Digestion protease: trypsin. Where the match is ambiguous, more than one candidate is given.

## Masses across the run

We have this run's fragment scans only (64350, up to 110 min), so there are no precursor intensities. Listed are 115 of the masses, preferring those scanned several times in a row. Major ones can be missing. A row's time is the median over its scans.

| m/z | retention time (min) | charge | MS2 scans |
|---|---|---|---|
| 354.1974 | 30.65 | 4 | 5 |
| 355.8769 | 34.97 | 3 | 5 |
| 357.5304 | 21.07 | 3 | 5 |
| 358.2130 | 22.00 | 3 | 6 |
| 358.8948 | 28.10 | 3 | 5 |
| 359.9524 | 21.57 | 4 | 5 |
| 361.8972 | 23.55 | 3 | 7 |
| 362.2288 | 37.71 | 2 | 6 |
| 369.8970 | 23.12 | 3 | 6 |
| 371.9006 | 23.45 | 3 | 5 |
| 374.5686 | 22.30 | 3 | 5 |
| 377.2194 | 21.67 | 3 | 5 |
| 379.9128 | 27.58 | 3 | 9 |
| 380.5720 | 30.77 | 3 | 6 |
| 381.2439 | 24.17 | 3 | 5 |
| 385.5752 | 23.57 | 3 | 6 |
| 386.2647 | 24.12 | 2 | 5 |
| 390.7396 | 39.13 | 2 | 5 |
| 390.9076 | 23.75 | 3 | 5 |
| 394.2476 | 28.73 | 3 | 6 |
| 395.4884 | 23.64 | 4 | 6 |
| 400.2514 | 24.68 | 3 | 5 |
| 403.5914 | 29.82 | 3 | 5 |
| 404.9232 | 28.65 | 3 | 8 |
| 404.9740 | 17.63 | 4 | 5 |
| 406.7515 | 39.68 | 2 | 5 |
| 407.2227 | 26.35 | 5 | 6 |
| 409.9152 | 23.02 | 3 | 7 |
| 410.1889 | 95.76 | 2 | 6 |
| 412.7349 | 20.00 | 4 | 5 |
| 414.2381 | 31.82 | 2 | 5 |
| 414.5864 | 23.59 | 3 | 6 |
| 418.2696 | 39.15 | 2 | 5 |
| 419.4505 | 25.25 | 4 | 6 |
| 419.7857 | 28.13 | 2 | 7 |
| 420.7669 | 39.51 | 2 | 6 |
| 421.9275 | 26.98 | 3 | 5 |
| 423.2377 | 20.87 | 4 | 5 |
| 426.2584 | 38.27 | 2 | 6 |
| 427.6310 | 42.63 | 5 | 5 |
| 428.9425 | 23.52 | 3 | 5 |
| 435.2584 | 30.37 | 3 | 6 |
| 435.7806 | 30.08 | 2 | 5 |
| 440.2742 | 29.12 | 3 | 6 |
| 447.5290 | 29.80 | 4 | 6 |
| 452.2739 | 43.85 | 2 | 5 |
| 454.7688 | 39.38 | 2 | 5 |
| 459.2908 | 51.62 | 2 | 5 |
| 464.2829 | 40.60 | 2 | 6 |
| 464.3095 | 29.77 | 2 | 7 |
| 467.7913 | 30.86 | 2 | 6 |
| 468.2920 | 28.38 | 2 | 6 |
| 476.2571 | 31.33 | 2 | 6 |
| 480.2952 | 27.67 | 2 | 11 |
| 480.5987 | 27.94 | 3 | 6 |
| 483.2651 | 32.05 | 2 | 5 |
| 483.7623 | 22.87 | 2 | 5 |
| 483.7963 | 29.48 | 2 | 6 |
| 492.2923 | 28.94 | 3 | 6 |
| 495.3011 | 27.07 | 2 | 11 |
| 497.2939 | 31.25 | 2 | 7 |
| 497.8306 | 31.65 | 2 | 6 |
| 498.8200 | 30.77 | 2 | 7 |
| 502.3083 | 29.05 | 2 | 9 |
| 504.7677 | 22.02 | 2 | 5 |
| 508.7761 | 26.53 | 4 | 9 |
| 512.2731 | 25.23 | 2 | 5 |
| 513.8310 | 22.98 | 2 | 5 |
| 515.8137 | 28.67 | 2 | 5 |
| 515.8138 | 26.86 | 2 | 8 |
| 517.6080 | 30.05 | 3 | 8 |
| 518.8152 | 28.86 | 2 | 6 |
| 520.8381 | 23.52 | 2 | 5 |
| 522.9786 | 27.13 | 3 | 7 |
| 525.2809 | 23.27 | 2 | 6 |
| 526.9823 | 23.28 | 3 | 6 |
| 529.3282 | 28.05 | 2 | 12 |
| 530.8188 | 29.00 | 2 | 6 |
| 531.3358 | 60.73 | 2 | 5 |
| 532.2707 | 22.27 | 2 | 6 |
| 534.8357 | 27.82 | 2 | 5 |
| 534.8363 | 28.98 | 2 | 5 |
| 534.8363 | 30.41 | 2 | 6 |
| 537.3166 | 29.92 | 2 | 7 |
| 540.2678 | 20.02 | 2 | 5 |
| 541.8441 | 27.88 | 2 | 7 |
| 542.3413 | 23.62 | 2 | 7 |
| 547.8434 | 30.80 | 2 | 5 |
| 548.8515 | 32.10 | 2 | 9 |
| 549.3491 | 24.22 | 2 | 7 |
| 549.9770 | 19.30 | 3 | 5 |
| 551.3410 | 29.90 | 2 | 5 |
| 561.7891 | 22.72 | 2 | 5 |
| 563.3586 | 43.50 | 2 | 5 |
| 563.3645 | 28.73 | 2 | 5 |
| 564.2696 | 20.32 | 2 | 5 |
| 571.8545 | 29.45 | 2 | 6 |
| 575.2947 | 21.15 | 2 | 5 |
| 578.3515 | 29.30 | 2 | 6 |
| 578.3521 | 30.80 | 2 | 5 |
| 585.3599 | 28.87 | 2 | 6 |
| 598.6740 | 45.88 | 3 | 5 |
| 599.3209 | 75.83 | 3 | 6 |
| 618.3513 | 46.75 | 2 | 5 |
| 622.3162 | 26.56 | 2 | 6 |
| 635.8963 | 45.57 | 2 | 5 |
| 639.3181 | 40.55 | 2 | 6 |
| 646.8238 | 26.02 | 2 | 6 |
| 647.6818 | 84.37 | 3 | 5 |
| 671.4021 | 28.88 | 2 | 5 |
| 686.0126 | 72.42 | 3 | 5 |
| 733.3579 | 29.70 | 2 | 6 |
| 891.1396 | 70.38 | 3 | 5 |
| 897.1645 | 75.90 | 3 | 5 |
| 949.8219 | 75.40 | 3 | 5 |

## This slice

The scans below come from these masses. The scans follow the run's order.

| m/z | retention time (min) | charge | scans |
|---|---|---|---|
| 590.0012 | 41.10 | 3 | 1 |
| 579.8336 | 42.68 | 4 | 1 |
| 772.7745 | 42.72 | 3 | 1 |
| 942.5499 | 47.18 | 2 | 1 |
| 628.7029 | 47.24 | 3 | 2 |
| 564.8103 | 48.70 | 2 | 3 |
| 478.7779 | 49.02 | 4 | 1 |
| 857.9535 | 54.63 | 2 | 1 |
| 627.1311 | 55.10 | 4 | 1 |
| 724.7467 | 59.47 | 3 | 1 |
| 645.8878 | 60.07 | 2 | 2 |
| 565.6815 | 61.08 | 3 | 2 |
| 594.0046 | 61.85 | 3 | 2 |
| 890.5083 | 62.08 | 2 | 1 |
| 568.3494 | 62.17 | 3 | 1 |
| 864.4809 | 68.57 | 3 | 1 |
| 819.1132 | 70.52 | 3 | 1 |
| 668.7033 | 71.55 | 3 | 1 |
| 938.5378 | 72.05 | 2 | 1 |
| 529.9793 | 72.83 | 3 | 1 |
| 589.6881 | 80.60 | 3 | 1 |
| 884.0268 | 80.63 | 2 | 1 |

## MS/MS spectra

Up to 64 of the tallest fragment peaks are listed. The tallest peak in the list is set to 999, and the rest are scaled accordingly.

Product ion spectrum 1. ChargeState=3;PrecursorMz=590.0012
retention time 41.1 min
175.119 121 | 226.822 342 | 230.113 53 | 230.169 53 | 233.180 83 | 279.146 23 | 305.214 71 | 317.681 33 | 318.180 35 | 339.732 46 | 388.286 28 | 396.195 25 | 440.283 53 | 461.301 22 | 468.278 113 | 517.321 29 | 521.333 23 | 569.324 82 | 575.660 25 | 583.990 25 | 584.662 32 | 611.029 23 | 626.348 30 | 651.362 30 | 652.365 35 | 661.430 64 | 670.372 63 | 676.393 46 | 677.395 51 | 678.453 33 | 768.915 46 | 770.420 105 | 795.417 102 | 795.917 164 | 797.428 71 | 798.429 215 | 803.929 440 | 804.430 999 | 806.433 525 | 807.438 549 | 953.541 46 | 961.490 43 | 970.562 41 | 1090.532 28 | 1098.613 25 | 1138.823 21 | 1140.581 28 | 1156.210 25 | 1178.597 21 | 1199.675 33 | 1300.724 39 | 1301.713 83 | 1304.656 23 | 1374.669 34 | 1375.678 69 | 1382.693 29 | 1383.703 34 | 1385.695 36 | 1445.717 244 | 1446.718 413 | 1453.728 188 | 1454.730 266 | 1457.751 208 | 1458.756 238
Top hit: (+304.21)-YTTQYEAK(+304.21)R
Match confidence: 0.99
Peak identities: y1 175.119, intact tag 305.214, y3^2 339.732, a1 440.283, b1 468.278, b2 569.324, prec-H2O^3 583.990, b3-H2O 652.365, y3-NH3 661.430, b3 670.372, y3 678.453, b8^2 797.428, b4 798.429, y5-NH3 953.541, b5 961.490, y5 970.562, b6 1090.532, y6 1098.613, y7 1199.675, y8 1300.724

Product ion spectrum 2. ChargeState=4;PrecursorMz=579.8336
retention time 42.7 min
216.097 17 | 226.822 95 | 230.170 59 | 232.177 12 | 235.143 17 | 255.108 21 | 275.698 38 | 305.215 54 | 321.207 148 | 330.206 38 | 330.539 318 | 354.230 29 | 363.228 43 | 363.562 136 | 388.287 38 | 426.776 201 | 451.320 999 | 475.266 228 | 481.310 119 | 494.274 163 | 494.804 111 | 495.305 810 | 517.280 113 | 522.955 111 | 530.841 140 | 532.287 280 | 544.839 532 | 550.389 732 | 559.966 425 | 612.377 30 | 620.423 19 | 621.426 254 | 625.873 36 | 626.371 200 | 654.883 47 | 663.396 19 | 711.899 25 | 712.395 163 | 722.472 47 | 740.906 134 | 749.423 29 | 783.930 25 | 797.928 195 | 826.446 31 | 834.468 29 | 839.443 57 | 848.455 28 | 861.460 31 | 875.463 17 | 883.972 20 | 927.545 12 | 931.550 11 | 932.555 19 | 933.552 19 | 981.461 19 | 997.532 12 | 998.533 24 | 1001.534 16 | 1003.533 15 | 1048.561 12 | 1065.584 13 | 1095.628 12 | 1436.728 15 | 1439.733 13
Top hit: (+304.21)-DK(+304.21)HVYGDGNTAVK(+304.21)
Match confidence: 0.99
Peak identities: int. NT 216.097, y2^2 275.698, intact tag 305.215, b3^3 330.539, b4^3 363.562, b2^2 426.776, y1 451.320, b7^3 475.266, b8^3 494.274, b3^2 495.305, b9^3 532.287, b4^2 544.839, y2 550.389, y3 621.426, b5^2 626.371, b6^2 654.883, b7^2 712.395, y4 722.472, b8^2 740.906, b9^2 797.928, b10-H2O^2 839.443, b10^2 848.455, b11-NH3^2 875.463, b11^2 883.972, y8-NH3 1048.561, y8 1065.584

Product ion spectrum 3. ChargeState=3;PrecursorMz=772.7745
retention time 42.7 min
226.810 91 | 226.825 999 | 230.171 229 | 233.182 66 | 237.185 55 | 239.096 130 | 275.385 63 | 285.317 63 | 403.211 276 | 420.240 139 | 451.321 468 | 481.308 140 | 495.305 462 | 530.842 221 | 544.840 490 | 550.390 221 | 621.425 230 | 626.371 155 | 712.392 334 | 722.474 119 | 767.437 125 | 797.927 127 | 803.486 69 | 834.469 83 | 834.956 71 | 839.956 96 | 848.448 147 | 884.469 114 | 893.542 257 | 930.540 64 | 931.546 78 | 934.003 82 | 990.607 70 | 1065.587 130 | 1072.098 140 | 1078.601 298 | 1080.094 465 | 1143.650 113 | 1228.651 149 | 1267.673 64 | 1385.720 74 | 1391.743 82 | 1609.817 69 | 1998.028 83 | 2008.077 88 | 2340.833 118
Same neutral mass as scan 2, at another charge and at about the same time. Shared peaks include scan 2's b7^2, b9^2, b10^2, y1, y2, y3, y4 and y8.
Top hit: (+304.21)-DK(+304.21)HVYGDGNTAVK(+304.21)
Match confidence: 0.99
Peak identities: b1 420.240, y1 451.321, b3^2 495.305, b4^2 544.840, y2 550.390, y3 621.425, b5^2 626.371, b7^2 712.392, y4 722.474, b9^2 797.927, b10^2 848.448, y6 893.542, y8 1065.587, y9 1228.651

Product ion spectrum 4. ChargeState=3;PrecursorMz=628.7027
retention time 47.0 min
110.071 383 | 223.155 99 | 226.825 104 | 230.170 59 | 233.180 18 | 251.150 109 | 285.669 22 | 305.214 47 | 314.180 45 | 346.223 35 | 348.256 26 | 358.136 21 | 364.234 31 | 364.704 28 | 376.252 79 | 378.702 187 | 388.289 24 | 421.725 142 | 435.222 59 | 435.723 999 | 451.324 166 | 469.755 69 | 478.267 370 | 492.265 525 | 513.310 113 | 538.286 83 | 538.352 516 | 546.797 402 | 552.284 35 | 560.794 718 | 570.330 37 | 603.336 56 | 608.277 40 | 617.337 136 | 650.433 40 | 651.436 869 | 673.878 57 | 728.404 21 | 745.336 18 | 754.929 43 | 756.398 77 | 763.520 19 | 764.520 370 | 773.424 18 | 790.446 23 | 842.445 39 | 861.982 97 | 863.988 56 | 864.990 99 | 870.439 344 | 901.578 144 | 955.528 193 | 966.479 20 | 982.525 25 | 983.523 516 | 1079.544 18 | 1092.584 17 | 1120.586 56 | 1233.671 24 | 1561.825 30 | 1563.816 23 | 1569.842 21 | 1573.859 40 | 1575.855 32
Top hit: (+304.21)-AHGGENIHIISK(+304.21)
Match confidence: 0.99
Peak identities: immonium H 110.071, int. IH-CO 223.155, int. IH 251.150, b3^2 285.669, intact tag 305.214, b4^2 314.180, a1 348.256, int. GGEN 358.136, int. IHI 364.234, b1 376.252, b5^2 378.702, b6^2 435.723, y1 451.324, b7^2 492.265, b2 513.310, y2 538.352, b8-NH3^2 552.284, b8^2 560.794, b3 570.330, b9^2 617.337, y3 651.436, b10^2 673.878, a5 728.404, y11^2 754.929, b5 756.398, y4 764.520, a6 842.445, b6 870.439, y5 901.578, a7 955.528, b7 983.523, a8 1092.584, b8 1120.586, b9 1233.671

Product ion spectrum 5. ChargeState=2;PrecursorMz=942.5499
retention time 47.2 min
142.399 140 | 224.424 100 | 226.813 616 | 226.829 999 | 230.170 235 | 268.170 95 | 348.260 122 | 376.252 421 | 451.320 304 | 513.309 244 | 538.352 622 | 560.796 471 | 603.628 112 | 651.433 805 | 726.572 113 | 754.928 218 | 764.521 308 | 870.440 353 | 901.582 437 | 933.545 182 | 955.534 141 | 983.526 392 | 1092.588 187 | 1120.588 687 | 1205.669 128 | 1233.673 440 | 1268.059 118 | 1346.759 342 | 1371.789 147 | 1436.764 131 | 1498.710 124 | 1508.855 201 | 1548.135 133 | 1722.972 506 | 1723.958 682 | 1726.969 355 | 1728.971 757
Same neutral mass as scan 4, in a different charge state and at about the same time. Recurring here: that scan's b8^2, b9, y1, y2, y3, y4, y5 and y11^2.
Top hit: (+304.21)-AHGGENIHIISK(+304.21)
Match confidence: 0.99
Peak identities: a1 348.260, b1 376.252, y1 451.320, b2 513.309, y2 538.352, b8^2 560.796, y3 651.433, y11^2 754.928, y4 764.521, b6 870.440, y5 901.582, prec-H2O^2 933.545, a7 955.534, b7 983.526, a8 1092.588, b8 1120.588, a9 1205.669, b9 1233.673, b10 1346.759, y10 1371.789, y11 1508.855

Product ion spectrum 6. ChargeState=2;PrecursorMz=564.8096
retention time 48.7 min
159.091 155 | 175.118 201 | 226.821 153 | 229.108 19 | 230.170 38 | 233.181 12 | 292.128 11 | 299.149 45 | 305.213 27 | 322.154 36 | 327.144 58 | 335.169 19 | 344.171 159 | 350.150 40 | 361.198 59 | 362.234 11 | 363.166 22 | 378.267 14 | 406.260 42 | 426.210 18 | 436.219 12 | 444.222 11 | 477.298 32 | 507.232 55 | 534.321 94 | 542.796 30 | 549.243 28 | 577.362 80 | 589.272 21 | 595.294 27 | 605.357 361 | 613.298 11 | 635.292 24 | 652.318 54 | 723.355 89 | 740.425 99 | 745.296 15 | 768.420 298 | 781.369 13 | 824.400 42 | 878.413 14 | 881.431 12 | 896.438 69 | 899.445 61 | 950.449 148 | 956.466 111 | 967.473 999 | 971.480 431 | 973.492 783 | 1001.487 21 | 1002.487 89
Top hit: (+304.21)-TAGAYWR
Match confidence: 0.99
Peak identities: immonium W 159.091, y1 175.118, int. GAY 292.128, intact tag 305.213, y2-NH3 344.171, y2 361.198, int. AGAY 363.166, a1 378.267, b1 406.260, b2 477.298, y3-NH3 507.232, b3 534.321, a4 577.362, y4 595.294, b4 605.357, y5-NH3 635.292, y5 652.318, y6 723.355, a5 740.425, b5 768.420

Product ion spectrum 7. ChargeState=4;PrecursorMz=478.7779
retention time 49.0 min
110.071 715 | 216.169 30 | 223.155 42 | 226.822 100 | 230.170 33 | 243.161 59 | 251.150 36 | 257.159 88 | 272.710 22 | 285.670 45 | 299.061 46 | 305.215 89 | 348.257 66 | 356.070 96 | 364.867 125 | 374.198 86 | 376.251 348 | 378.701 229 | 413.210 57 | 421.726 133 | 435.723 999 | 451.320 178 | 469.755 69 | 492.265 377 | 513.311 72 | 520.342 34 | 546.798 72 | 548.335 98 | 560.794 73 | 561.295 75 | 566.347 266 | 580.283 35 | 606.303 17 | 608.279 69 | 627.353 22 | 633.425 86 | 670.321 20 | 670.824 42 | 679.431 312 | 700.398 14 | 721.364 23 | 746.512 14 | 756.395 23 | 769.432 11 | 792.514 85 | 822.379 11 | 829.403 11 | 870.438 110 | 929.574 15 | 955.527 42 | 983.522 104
Against scan 4, this peptide measures about 28.00 Da heavier. Shared peaks include scan 4's b5, b5^2, b6, b6^2, b7, b7^2, b8^2 and y1. Shifted by that mass: that scan's y2 to 566.347, y3 to 679.431, y4 to 792.514, y5 to 929.574.
Top hit: (+304.21)-AHGGENIHIIS(+27.99)K(+304.21)
Match confidence: 0.90
Peak identities: immonium H 110.071, int. IH-CO 223.155, int. IH 251.150, b2^2 257.159, b3^2 285.670, intact tag 305.215, a1 348.257, b8^3 374.198, b1 376.251, b5^2 378.701, b6^2 435.723, y1 451.320, b7^2 492.265, b2 513.311, y2-H2O 548.335, b8^2 560.794, b8^2+i 561.295, y2 566.347, b4 627.353, y3 679.431, y10^2 700.398, b5 756.395, y4 792.514, b6 870.438, y5 929.574, a7 955.527, b7 983.522

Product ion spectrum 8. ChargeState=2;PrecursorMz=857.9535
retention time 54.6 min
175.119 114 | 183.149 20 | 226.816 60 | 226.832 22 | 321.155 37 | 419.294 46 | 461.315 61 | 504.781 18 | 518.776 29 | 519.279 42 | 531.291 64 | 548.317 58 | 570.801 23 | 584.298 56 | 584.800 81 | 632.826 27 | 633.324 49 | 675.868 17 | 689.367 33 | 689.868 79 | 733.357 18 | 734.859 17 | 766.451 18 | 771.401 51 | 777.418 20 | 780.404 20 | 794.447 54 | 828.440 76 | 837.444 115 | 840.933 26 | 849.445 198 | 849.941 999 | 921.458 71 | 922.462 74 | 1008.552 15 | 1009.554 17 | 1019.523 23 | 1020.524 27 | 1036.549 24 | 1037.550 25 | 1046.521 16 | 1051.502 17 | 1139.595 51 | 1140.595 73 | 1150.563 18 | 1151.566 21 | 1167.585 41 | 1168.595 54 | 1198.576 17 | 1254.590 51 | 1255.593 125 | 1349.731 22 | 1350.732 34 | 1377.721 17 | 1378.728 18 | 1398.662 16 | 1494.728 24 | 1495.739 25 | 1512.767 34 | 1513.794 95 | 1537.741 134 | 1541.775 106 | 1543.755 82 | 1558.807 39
Top hit: (+304.21)-RGFEGGQMPLYR
Match confidence: 0.99
Peak identities: y1 175.119, y2-NH3 321.155, b1 461.315, b7^2 518.776, y4-NH3 531.291, y4 548.317, b8^2 584.298, b9^2 632.826, b10^2 689.367, a4 766.451, b4-NH3 777.418, b4 794.447, prec-NH3^2 849.445, y8 921.458, y8+i 922.462, a7 1008.552, a7+i 1009.554, b7-NH3 1019.523, b7-NH3+i 1020.524, b7 1036.549, b7+i 1037.550, a8 1139.595, b8-NH3 1150.563, b8-NH3+i 1151.566, b8 1167.585, b8+i 1168.595, y11 1254.590, a10 1349.731, a10+i 1350.732, b10 1377.721, b10+i 1378.728

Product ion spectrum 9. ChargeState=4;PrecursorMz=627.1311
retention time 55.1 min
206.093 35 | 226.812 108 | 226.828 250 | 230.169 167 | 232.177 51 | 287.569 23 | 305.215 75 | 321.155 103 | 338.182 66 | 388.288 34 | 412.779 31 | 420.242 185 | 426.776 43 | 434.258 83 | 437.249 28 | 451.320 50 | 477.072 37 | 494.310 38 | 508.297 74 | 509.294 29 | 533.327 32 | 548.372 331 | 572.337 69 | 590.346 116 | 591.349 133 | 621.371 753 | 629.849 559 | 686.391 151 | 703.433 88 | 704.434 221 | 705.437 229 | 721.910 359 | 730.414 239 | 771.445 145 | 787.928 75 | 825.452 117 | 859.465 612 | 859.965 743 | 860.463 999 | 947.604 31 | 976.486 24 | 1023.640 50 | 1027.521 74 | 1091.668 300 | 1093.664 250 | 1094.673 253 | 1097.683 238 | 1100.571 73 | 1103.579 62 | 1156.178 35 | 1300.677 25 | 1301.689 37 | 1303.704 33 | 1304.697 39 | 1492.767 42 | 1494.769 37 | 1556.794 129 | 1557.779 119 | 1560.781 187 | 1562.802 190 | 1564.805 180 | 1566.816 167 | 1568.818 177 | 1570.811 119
Top hit: none found

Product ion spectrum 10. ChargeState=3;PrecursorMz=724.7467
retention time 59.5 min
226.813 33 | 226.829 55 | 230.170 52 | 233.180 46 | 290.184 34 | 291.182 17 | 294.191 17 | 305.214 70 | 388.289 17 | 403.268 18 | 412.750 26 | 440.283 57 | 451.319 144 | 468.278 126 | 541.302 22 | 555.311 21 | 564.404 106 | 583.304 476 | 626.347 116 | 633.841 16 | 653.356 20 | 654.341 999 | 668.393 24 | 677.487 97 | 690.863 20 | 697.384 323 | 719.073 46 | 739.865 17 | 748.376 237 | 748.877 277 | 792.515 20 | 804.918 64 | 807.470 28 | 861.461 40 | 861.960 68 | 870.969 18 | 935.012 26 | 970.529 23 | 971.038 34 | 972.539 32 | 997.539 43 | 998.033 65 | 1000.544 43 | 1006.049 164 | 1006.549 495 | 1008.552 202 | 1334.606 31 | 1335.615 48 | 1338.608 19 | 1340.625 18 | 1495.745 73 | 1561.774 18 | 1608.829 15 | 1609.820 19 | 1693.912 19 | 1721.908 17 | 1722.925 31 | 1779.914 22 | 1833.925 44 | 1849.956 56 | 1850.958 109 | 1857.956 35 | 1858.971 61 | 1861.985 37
Top hit: (+304.21)-YSLRQEANNDILK(+304.21)
Match confidence: 0.99
Peak identities: intact tag 305.214, b4^2 412.750, a1 440.283, y1 451.319, b1 468.278, b6^2 541.302, b2 555.311, y2 564.404, b8^2 633.841, b3 668.393, y3 677.487, b9^2 690.863, prec-NH3^3 719.073, b10-NH3^2 739.865, b10^2 748.376, b10^2+i 748.877, y4 792.515, b11^2 804.918, b4-NH3 807.470, b12^2 861.461, b12^2+i 861.960, b10 1495.745, b11 1608.829, b11+i 1609.820, a12 1693.912, b12 1721.908, b12+i 1722.925

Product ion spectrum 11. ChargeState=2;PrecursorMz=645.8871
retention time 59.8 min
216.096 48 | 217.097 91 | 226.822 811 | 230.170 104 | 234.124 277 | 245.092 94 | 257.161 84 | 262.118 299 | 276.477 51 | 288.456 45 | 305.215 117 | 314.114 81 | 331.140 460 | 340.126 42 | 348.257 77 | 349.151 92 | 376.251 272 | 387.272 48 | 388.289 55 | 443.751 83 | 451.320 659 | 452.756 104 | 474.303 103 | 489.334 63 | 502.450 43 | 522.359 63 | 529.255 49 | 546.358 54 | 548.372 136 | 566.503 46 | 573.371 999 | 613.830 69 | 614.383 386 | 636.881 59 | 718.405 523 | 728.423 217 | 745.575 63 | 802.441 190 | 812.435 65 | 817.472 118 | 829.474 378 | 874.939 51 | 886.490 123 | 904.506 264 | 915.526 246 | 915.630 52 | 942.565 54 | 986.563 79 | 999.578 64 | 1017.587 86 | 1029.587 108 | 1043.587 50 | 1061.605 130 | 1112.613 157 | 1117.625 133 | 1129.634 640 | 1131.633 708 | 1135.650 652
Top hit: (+304.21)-ALGGDVSIVR
Match confidence: 0.99
Peak identities: y2-NH3 257.161, intact tag 305.215, a1 348.257, b1 376.251, y3 387.272, y4 474.303, b2 489.334, b3 546.358, y5 573.371, prec-H2O^2 636.881, b5 718.405, y8 802.441, b6 817.472, b7-H2O 886.490, b7 904.506, y9 915.526, b8-H2O 999.578, b8 1017.587

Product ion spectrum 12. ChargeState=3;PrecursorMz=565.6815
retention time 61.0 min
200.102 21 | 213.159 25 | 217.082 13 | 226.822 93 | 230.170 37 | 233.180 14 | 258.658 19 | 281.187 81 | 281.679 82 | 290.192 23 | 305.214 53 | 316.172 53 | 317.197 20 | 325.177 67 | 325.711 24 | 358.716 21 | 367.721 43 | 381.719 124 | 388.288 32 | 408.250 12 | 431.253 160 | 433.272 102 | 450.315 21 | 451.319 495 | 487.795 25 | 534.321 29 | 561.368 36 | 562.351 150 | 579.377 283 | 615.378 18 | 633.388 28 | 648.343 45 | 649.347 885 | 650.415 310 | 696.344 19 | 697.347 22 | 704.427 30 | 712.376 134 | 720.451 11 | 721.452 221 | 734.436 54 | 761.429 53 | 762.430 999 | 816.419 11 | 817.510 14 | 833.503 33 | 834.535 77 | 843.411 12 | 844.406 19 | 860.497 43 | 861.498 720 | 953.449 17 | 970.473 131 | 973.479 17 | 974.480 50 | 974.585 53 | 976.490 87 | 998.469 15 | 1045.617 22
Top hit: (+304.21)-QTDIVLAAQK(+304.21)
Match confidence: 0.99
Peak identities: int. AQ 200.102, int. IV 213.159, int. TD 217.082, y2-NH3^2 281.679, y2^2 290.192, intact tag 305.214, y3-NH3^2 317.197, y3^2 325.711, b1 433.272, y1 451.319, b2 534.321, y2-H2O 561.368, y2-NH3 562.351, y2 579.377, y3-NH3 633.388, b3 649.347, y3 650.415, y4-NH3 704.427, y4 721.452, a4 734.436, b4 762.430, y5-NH3 817.510, a5 833.503, y5 834.535, b5 861.498, b6 974.585, b7 1045.617

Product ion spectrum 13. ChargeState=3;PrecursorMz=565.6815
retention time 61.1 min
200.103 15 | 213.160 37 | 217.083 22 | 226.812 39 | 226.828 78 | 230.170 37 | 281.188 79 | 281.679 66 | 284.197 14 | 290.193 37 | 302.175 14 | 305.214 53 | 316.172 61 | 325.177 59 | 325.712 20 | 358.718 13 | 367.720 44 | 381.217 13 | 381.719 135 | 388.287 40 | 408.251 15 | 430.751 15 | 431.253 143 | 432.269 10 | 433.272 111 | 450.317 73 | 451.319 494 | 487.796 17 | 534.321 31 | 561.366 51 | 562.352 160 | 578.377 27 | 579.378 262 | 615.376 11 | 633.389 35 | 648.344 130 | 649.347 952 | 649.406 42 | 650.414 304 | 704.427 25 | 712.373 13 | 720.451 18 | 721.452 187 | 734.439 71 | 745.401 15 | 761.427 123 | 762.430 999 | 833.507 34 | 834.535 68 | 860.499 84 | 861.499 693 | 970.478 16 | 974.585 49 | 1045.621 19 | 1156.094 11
Same precursor as scan 12 and at about the same time. Recurring here: that scan's b7, y1, y2, y2^2, y3, y3^2, y4 and y5.
Top hit: (+304.21)-QTDIVLAAQK(+304.21)
Match confidence: 0.99
Peak identities: int. AQ 200.103, int. IV 213.160, int. TD 217.083, y2-NH3^2 281.679, int. VLA 284.197, y2^2 290.193, intact tag 305.214, y3^2 325.712, b1 433.272, y1 451.319, b2 534.321, y2-H2O 561.366, y2-NH3 562.352, y2 579.378, y3-NH3 633.389, b3 649.347, y3 650.414, y4-NH3 704.427, y4 721.452, a4 734.439, b4-NH3 745.401, b4 762.430, a5 833.507, y5 834.535, b5 861.499, b6 974.585, b7 1045.621

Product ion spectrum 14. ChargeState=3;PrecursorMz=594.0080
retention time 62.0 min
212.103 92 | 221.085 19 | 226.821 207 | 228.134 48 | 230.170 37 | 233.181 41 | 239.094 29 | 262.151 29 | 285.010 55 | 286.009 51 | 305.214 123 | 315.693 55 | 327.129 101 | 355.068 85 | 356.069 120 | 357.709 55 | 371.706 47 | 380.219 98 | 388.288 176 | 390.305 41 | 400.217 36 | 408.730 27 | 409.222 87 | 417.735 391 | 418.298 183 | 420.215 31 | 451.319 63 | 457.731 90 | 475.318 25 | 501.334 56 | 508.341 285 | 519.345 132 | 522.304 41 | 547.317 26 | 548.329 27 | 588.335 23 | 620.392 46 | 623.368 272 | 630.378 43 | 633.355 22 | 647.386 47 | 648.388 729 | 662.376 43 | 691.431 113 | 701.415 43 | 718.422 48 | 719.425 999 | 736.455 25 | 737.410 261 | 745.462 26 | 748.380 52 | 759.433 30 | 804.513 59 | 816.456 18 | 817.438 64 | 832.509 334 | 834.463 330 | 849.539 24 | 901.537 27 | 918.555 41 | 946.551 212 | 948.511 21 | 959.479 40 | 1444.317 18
Top hit: (+304.21)-LTEALNPNDK(+304.21)G
Match confidence: 0.99
Peak identities: int. NP 212.103, int. LN 228.134, intact tag 305.214, int. PND 327.129, a1 390.305, y5-H2O^2 408.730, y5-NH3^2 409.222, y5^2 417.735, b1 418.298, b2-H2O 501.334, y2 508.341, b2 519.345, prec-NH3^3 588.335, a3 620.392, y3 623.368, b3-H2O 630.378, b3 648.388, int. NDK(+304.21) 662.376, a4 691.431, b4-H2O 701.415, b4 719.425, y4 737.410, int. PNDK(+304.21) 759.433, a5 804.513, y5-H2O 816.456, y5-NH3 817.438, b5 832.509, y5 834.463, a6 918.555, b6 946.551, y6 948.511

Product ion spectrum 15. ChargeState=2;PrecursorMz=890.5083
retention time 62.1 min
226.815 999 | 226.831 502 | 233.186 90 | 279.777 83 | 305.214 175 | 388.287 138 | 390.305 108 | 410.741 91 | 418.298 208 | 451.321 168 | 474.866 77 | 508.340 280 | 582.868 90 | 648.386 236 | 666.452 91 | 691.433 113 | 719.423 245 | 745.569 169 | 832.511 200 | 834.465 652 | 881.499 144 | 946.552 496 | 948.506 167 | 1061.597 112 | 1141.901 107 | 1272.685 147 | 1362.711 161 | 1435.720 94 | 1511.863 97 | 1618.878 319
Same neutral mass as scan 14, at another charge and at about the same time. Recurring here: scan 14's b1, b3, b4, b5, b6, y2, y5 and y6.
Top hit: (+304.21)-LTEALNPNDK(+304.21)G
Match confidence: 0.99
Peak identities: intact tag 305.214, a1 390.305, b1 418.298, y2 508.340, b3 648.386, a4 691.433, b4 719.423, b5 832.511, y5 834.465, prec-H2O^2 881.499, b6 946.552, y6 948.506, y7 1061.597, b9 1272.685, y10 1362.711

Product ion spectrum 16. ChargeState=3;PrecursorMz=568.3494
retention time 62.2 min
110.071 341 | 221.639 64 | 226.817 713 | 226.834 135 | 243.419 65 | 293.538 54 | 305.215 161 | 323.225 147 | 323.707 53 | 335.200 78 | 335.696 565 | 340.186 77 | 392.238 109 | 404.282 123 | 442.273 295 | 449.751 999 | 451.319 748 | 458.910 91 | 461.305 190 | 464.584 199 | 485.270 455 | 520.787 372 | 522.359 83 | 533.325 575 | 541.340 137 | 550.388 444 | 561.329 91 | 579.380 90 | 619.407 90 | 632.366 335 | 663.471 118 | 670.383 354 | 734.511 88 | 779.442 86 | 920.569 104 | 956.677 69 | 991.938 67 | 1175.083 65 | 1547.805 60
Top hit: (+304.21)-VEHIDAALVK(+304.21)
Match confidence: 0.99
Peak identities: immonium H 110.071, intact tag 305.215, b3^2 335.696, b4^2 392.238, b1 404.282, b5^2 449.751, y1 451.319, b6^2 485.270, b7^2 520.787, b2 533.325, y2 550.388, y3 663.471, b3 670.383, y4 734.511, y6 920.569

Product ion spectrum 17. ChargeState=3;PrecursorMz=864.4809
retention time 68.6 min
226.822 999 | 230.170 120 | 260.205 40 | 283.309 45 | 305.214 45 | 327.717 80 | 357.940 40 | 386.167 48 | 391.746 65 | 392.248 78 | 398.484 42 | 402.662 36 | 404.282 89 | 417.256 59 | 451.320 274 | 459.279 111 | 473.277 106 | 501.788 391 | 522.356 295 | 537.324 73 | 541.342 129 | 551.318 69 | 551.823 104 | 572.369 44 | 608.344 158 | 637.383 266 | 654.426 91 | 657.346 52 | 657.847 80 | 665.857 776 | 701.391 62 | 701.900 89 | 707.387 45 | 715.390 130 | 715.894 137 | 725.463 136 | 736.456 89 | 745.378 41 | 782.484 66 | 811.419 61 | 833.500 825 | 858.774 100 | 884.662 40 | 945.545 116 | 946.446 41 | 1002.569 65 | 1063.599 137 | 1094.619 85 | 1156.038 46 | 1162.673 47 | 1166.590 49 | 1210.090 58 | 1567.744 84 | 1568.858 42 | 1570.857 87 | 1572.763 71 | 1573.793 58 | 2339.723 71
Top hit: (+304.21)-VHLAGYGVNDVVTEPVDAK(+304.21)
Match confidence: 0.99
Peak identities: intact tag 305.214, b3^2 327.717, int. GVND 386.167, b5^2 391.746, b1 404.282, y5^2 417.256, y1 451.320, b6^2 473.277, b7^2 501.788, y2 522.356, b2 541.342, b8^2 551.318, b9^2 608.344, y3 637.383, b3 654.426, b10-NH3^2 657.346, b10-NH3^2+i 657.847, b10^2 665.857, b11^2 715.390, b11^2+i 715.894, b4 725.463, y4 736.456, b5 782.484, y5 833.500, b6 945.545, b7 1002.569, y7 1063.599, y8 1162.673

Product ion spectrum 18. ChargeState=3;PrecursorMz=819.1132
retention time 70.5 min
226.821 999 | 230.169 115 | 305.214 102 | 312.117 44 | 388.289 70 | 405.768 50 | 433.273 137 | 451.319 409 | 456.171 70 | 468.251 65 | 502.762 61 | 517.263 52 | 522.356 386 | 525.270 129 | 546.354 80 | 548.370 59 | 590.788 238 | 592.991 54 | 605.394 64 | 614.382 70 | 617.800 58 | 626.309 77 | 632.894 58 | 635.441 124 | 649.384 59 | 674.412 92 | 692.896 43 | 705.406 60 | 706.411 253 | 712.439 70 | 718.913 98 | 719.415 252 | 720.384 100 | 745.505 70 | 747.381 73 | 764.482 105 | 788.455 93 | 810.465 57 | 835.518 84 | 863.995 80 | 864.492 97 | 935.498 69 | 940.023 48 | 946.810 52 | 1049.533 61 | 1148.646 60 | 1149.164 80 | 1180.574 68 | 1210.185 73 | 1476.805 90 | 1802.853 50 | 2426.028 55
Top hit: (+304.21)-QLQNM(+15.99)NMAQLQAEIAK(+304.21)
Match confidence: 0.99
Peak identities: intact tag 305.214, b1 433.273, y1 451.319, y2 522.356, b2 546.354, y3 635.441, b3 674.412, y4 764.482, b4 788.455, y5 835.518, b5 935.498, b6 1049.533, b7 1180.574

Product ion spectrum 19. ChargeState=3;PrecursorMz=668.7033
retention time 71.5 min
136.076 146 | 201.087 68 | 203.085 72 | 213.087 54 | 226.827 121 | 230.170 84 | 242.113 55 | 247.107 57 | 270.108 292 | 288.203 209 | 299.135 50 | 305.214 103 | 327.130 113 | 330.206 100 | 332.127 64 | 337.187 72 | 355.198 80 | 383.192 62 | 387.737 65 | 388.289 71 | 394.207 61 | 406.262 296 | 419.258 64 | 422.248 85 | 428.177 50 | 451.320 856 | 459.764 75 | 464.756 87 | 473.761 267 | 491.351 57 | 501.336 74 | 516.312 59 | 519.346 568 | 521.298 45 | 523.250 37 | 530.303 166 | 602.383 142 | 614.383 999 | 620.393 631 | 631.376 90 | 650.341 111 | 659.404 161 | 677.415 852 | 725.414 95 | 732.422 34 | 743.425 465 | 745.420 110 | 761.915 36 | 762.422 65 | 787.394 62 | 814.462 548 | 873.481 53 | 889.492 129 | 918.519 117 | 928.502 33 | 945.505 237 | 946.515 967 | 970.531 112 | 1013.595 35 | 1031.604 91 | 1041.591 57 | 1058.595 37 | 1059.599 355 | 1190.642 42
Top hit: (+304.21)-TITGPN(+0.98)GLMAEYK(+304.21)
Match confidence: 0.99
Peak identities: immonium Y 136.076, int. AE 201.087, int. MA 203.085, int. PN(+0.98) 213.087, int. GPN(+0.98) 270.108, intact tag 305.214, int. GPN(+0.98)G 327.130, int. MAE 332.127, int. PN(+0.98)GL 383.192, b1 406.262, y1 451.320, a2 491.351, b2-H2O 501.336, b2 519.346, b3-H2O 602.383, y2 614.383, b3 620.393, b4-H2O 659.404, b4 677.415, y3-H2O 725.414, y3 743.425, y4 814.462, b6 889.492, a7 918.519, b7-H2O 928.502, y5 945.505, b7 946.515, a8 1031.604, b8-H2O 1041.591, y6 1058.595, b8 1059.599, b9 1190.642

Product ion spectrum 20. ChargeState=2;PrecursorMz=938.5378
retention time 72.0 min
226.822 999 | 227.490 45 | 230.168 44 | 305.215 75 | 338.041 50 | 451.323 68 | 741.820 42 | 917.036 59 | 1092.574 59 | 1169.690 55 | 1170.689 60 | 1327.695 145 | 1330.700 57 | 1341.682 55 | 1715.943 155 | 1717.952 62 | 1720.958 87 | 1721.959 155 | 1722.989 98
Top hit: not identified

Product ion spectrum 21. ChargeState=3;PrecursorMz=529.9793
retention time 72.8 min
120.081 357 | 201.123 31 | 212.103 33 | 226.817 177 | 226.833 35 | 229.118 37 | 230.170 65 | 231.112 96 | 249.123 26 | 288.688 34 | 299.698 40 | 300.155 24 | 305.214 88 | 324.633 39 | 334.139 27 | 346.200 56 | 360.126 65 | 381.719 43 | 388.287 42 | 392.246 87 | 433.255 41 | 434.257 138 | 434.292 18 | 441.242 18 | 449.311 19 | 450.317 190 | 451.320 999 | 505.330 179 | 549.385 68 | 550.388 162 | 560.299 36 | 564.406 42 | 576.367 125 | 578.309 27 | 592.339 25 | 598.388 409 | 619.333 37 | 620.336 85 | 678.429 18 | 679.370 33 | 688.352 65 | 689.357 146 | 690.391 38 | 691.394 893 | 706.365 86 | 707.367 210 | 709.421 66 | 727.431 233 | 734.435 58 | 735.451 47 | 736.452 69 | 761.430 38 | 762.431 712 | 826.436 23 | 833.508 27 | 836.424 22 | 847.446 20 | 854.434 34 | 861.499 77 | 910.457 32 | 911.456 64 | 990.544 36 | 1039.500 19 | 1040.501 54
Top hit: (+304.21)-SLADAVEFK(+304.21)
Match confidence: 0.99
Peak identities: immonium F 120.081, int. VE-CO 201.123, int. VE 229.118, y2^2 299.698, int. LAD 300.155, intact tag 305.214, b1 392.246, y1-NH3 434.292, y1 451.320, b2 505.330, b3 576.367, y2 598.388, b4 691.394, y3-H2O 709.421, y3 727.431, a5 734.435, b5 762.431, a6 833.508, b6 861.499, b7 990.544
Apparently also in the isolation window: (+304.21)-EWSFGEVK(+304.21) (3+, m/z 530.63): y2 550.388, b2 620.336, b3 707.367, y4 736.452, b4 854.434, b5 911.456, b6 1040.501

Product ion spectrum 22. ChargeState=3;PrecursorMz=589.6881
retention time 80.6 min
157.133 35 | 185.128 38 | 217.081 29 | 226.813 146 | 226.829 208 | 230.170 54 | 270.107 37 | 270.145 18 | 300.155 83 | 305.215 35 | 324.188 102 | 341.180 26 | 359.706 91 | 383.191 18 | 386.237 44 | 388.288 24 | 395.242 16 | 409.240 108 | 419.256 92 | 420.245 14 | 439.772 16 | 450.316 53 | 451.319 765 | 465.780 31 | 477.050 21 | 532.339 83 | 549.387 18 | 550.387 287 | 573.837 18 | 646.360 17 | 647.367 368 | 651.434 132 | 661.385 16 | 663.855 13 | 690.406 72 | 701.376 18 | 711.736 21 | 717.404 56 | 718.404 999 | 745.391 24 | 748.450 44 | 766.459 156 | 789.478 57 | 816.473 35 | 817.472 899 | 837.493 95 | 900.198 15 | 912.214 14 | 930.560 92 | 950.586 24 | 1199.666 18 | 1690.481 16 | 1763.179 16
Top hit: (+304.21)-NLDAVLADTVK(+304.21)
Match confidence: 0.99
Peak identities: int. LA-CO 157.133, int. LA 185.128, int. DT 217.081, int. LDA 300.155, intact tag 305.215, b1 419.256, y1 451.319, b2 532.339, y2 550.387, b3 647.367, y3 651.434, a4 690.406, b4-NH3 701.376, b4 718.404, y4-H2O 748.450, y4 766.459, a5 789.478, b5 817.472, y5 837.493, b6 930.560, y6 950.586, b9-H2O 1199.666

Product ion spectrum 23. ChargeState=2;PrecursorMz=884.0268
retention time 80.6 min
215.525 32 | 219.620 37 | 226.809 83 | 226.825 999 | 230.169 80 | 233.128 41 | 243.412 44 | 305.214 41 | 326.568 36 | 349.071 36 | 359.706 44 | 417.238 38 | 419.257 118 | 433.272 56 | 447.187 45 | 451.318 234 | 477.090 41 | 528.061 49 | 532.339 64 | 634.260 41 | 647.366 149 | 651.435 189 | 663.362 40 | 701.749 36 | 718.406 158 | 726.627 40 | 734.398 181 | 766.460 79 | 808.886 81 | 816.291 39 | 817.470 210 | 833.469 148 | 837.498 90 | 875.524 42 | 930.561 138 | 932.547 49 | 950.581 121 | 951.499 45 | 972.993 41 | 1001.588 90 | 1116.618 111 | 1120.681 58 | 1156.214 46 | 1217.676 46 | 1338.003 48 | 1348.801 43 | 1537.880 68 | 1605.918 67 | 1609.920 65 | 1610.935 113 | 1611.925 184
The same neutral mass as scan 22, at another charge and at about the same time. The peaks in common include that scan's b4, b5, b6, y1, y3, y4, y5 and y6.
Top hit: (+304.21)-NLDAVLADTVK(+304.21)
Match confidence: 0.99
Peak identities: intact tag 305.214, b1 419.257, y1 451.318, b2 532.339, b3 647.366, y3 651.435, b4 718.406, y4 766.460, b5 817.470, y5 837.498, b6 930.561, y6 950.581, b7 1001.588, b8 1116.618, y8 1120.681, b9 1217.676, y10 1348.801

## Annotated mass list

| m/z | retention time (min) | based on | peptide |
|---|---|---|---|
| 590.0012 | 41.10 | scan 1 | (+304.21)-YTTQYEAK(+304.21)R |
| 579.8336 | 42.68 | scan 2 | (+304.21)-DK(+304.21)HVYGDGNTAVK(+304.21) |
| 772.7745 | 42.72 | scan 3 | (+304.21)-DK(+304.21)HVYGDGNTAVK(+304.21) |
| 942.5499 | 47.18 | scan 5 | (+304.21)-AHGGENIHIISK(+304.21) |
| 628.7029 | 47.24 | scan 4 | (+304.21)-AHGGENIHIISK(+304.21) |
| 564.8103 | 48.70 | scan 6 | (+304.21)-TAGAYWR |
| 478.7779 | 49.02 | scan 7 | (+304.21)-AHGGENIHIIS(+27.99)K(+304.21) |
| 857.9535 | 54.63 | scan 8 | (+304.21)-RGFEGGQMPLYR |
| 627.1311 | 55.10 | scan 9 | unassigned |
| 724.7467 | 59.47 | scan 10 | (+304.21)-YSLRQEANNDILK(+304.21) |
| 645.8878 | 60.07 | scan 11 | (+304.21)-ALGGDVSIVR |
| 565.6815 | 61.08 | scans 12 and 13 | (+304.21)-QTDIVLAAQK(+304.21) |
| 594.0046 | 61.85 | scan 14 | (+304.21)-LTEALNPNDK(+304.21)G |
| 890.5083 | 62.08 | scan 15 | (+304.21)-LTEALNPNDK(+304.21)G |
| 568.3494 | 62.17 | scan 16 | (+304.21)-VEHIDAALVK(+304.21) |
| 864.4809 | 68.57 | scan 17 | (+304.21)-VHLAGYGVNDVVTEPVDAK(+304.21) |
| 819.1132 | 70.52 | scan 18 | (+304.21)-QLQNM(+15.99)NMAQLQAEIAK(+304.21) |
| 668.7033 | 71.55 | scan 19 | (+304.21)-TITGPN(+0.98)GLMAEYK(+304.21) |
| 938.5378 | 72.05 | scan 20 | unassigned |
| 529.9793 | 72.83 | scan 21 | (+304.21)-SLADAVEFK(+304.21) |
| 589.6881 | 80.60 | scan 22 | (+304.21)-NLDAVLADTVK(+304.21) |
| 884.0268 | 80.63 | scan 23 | (+304.21)-NLDAVLADTVK(+304.21) |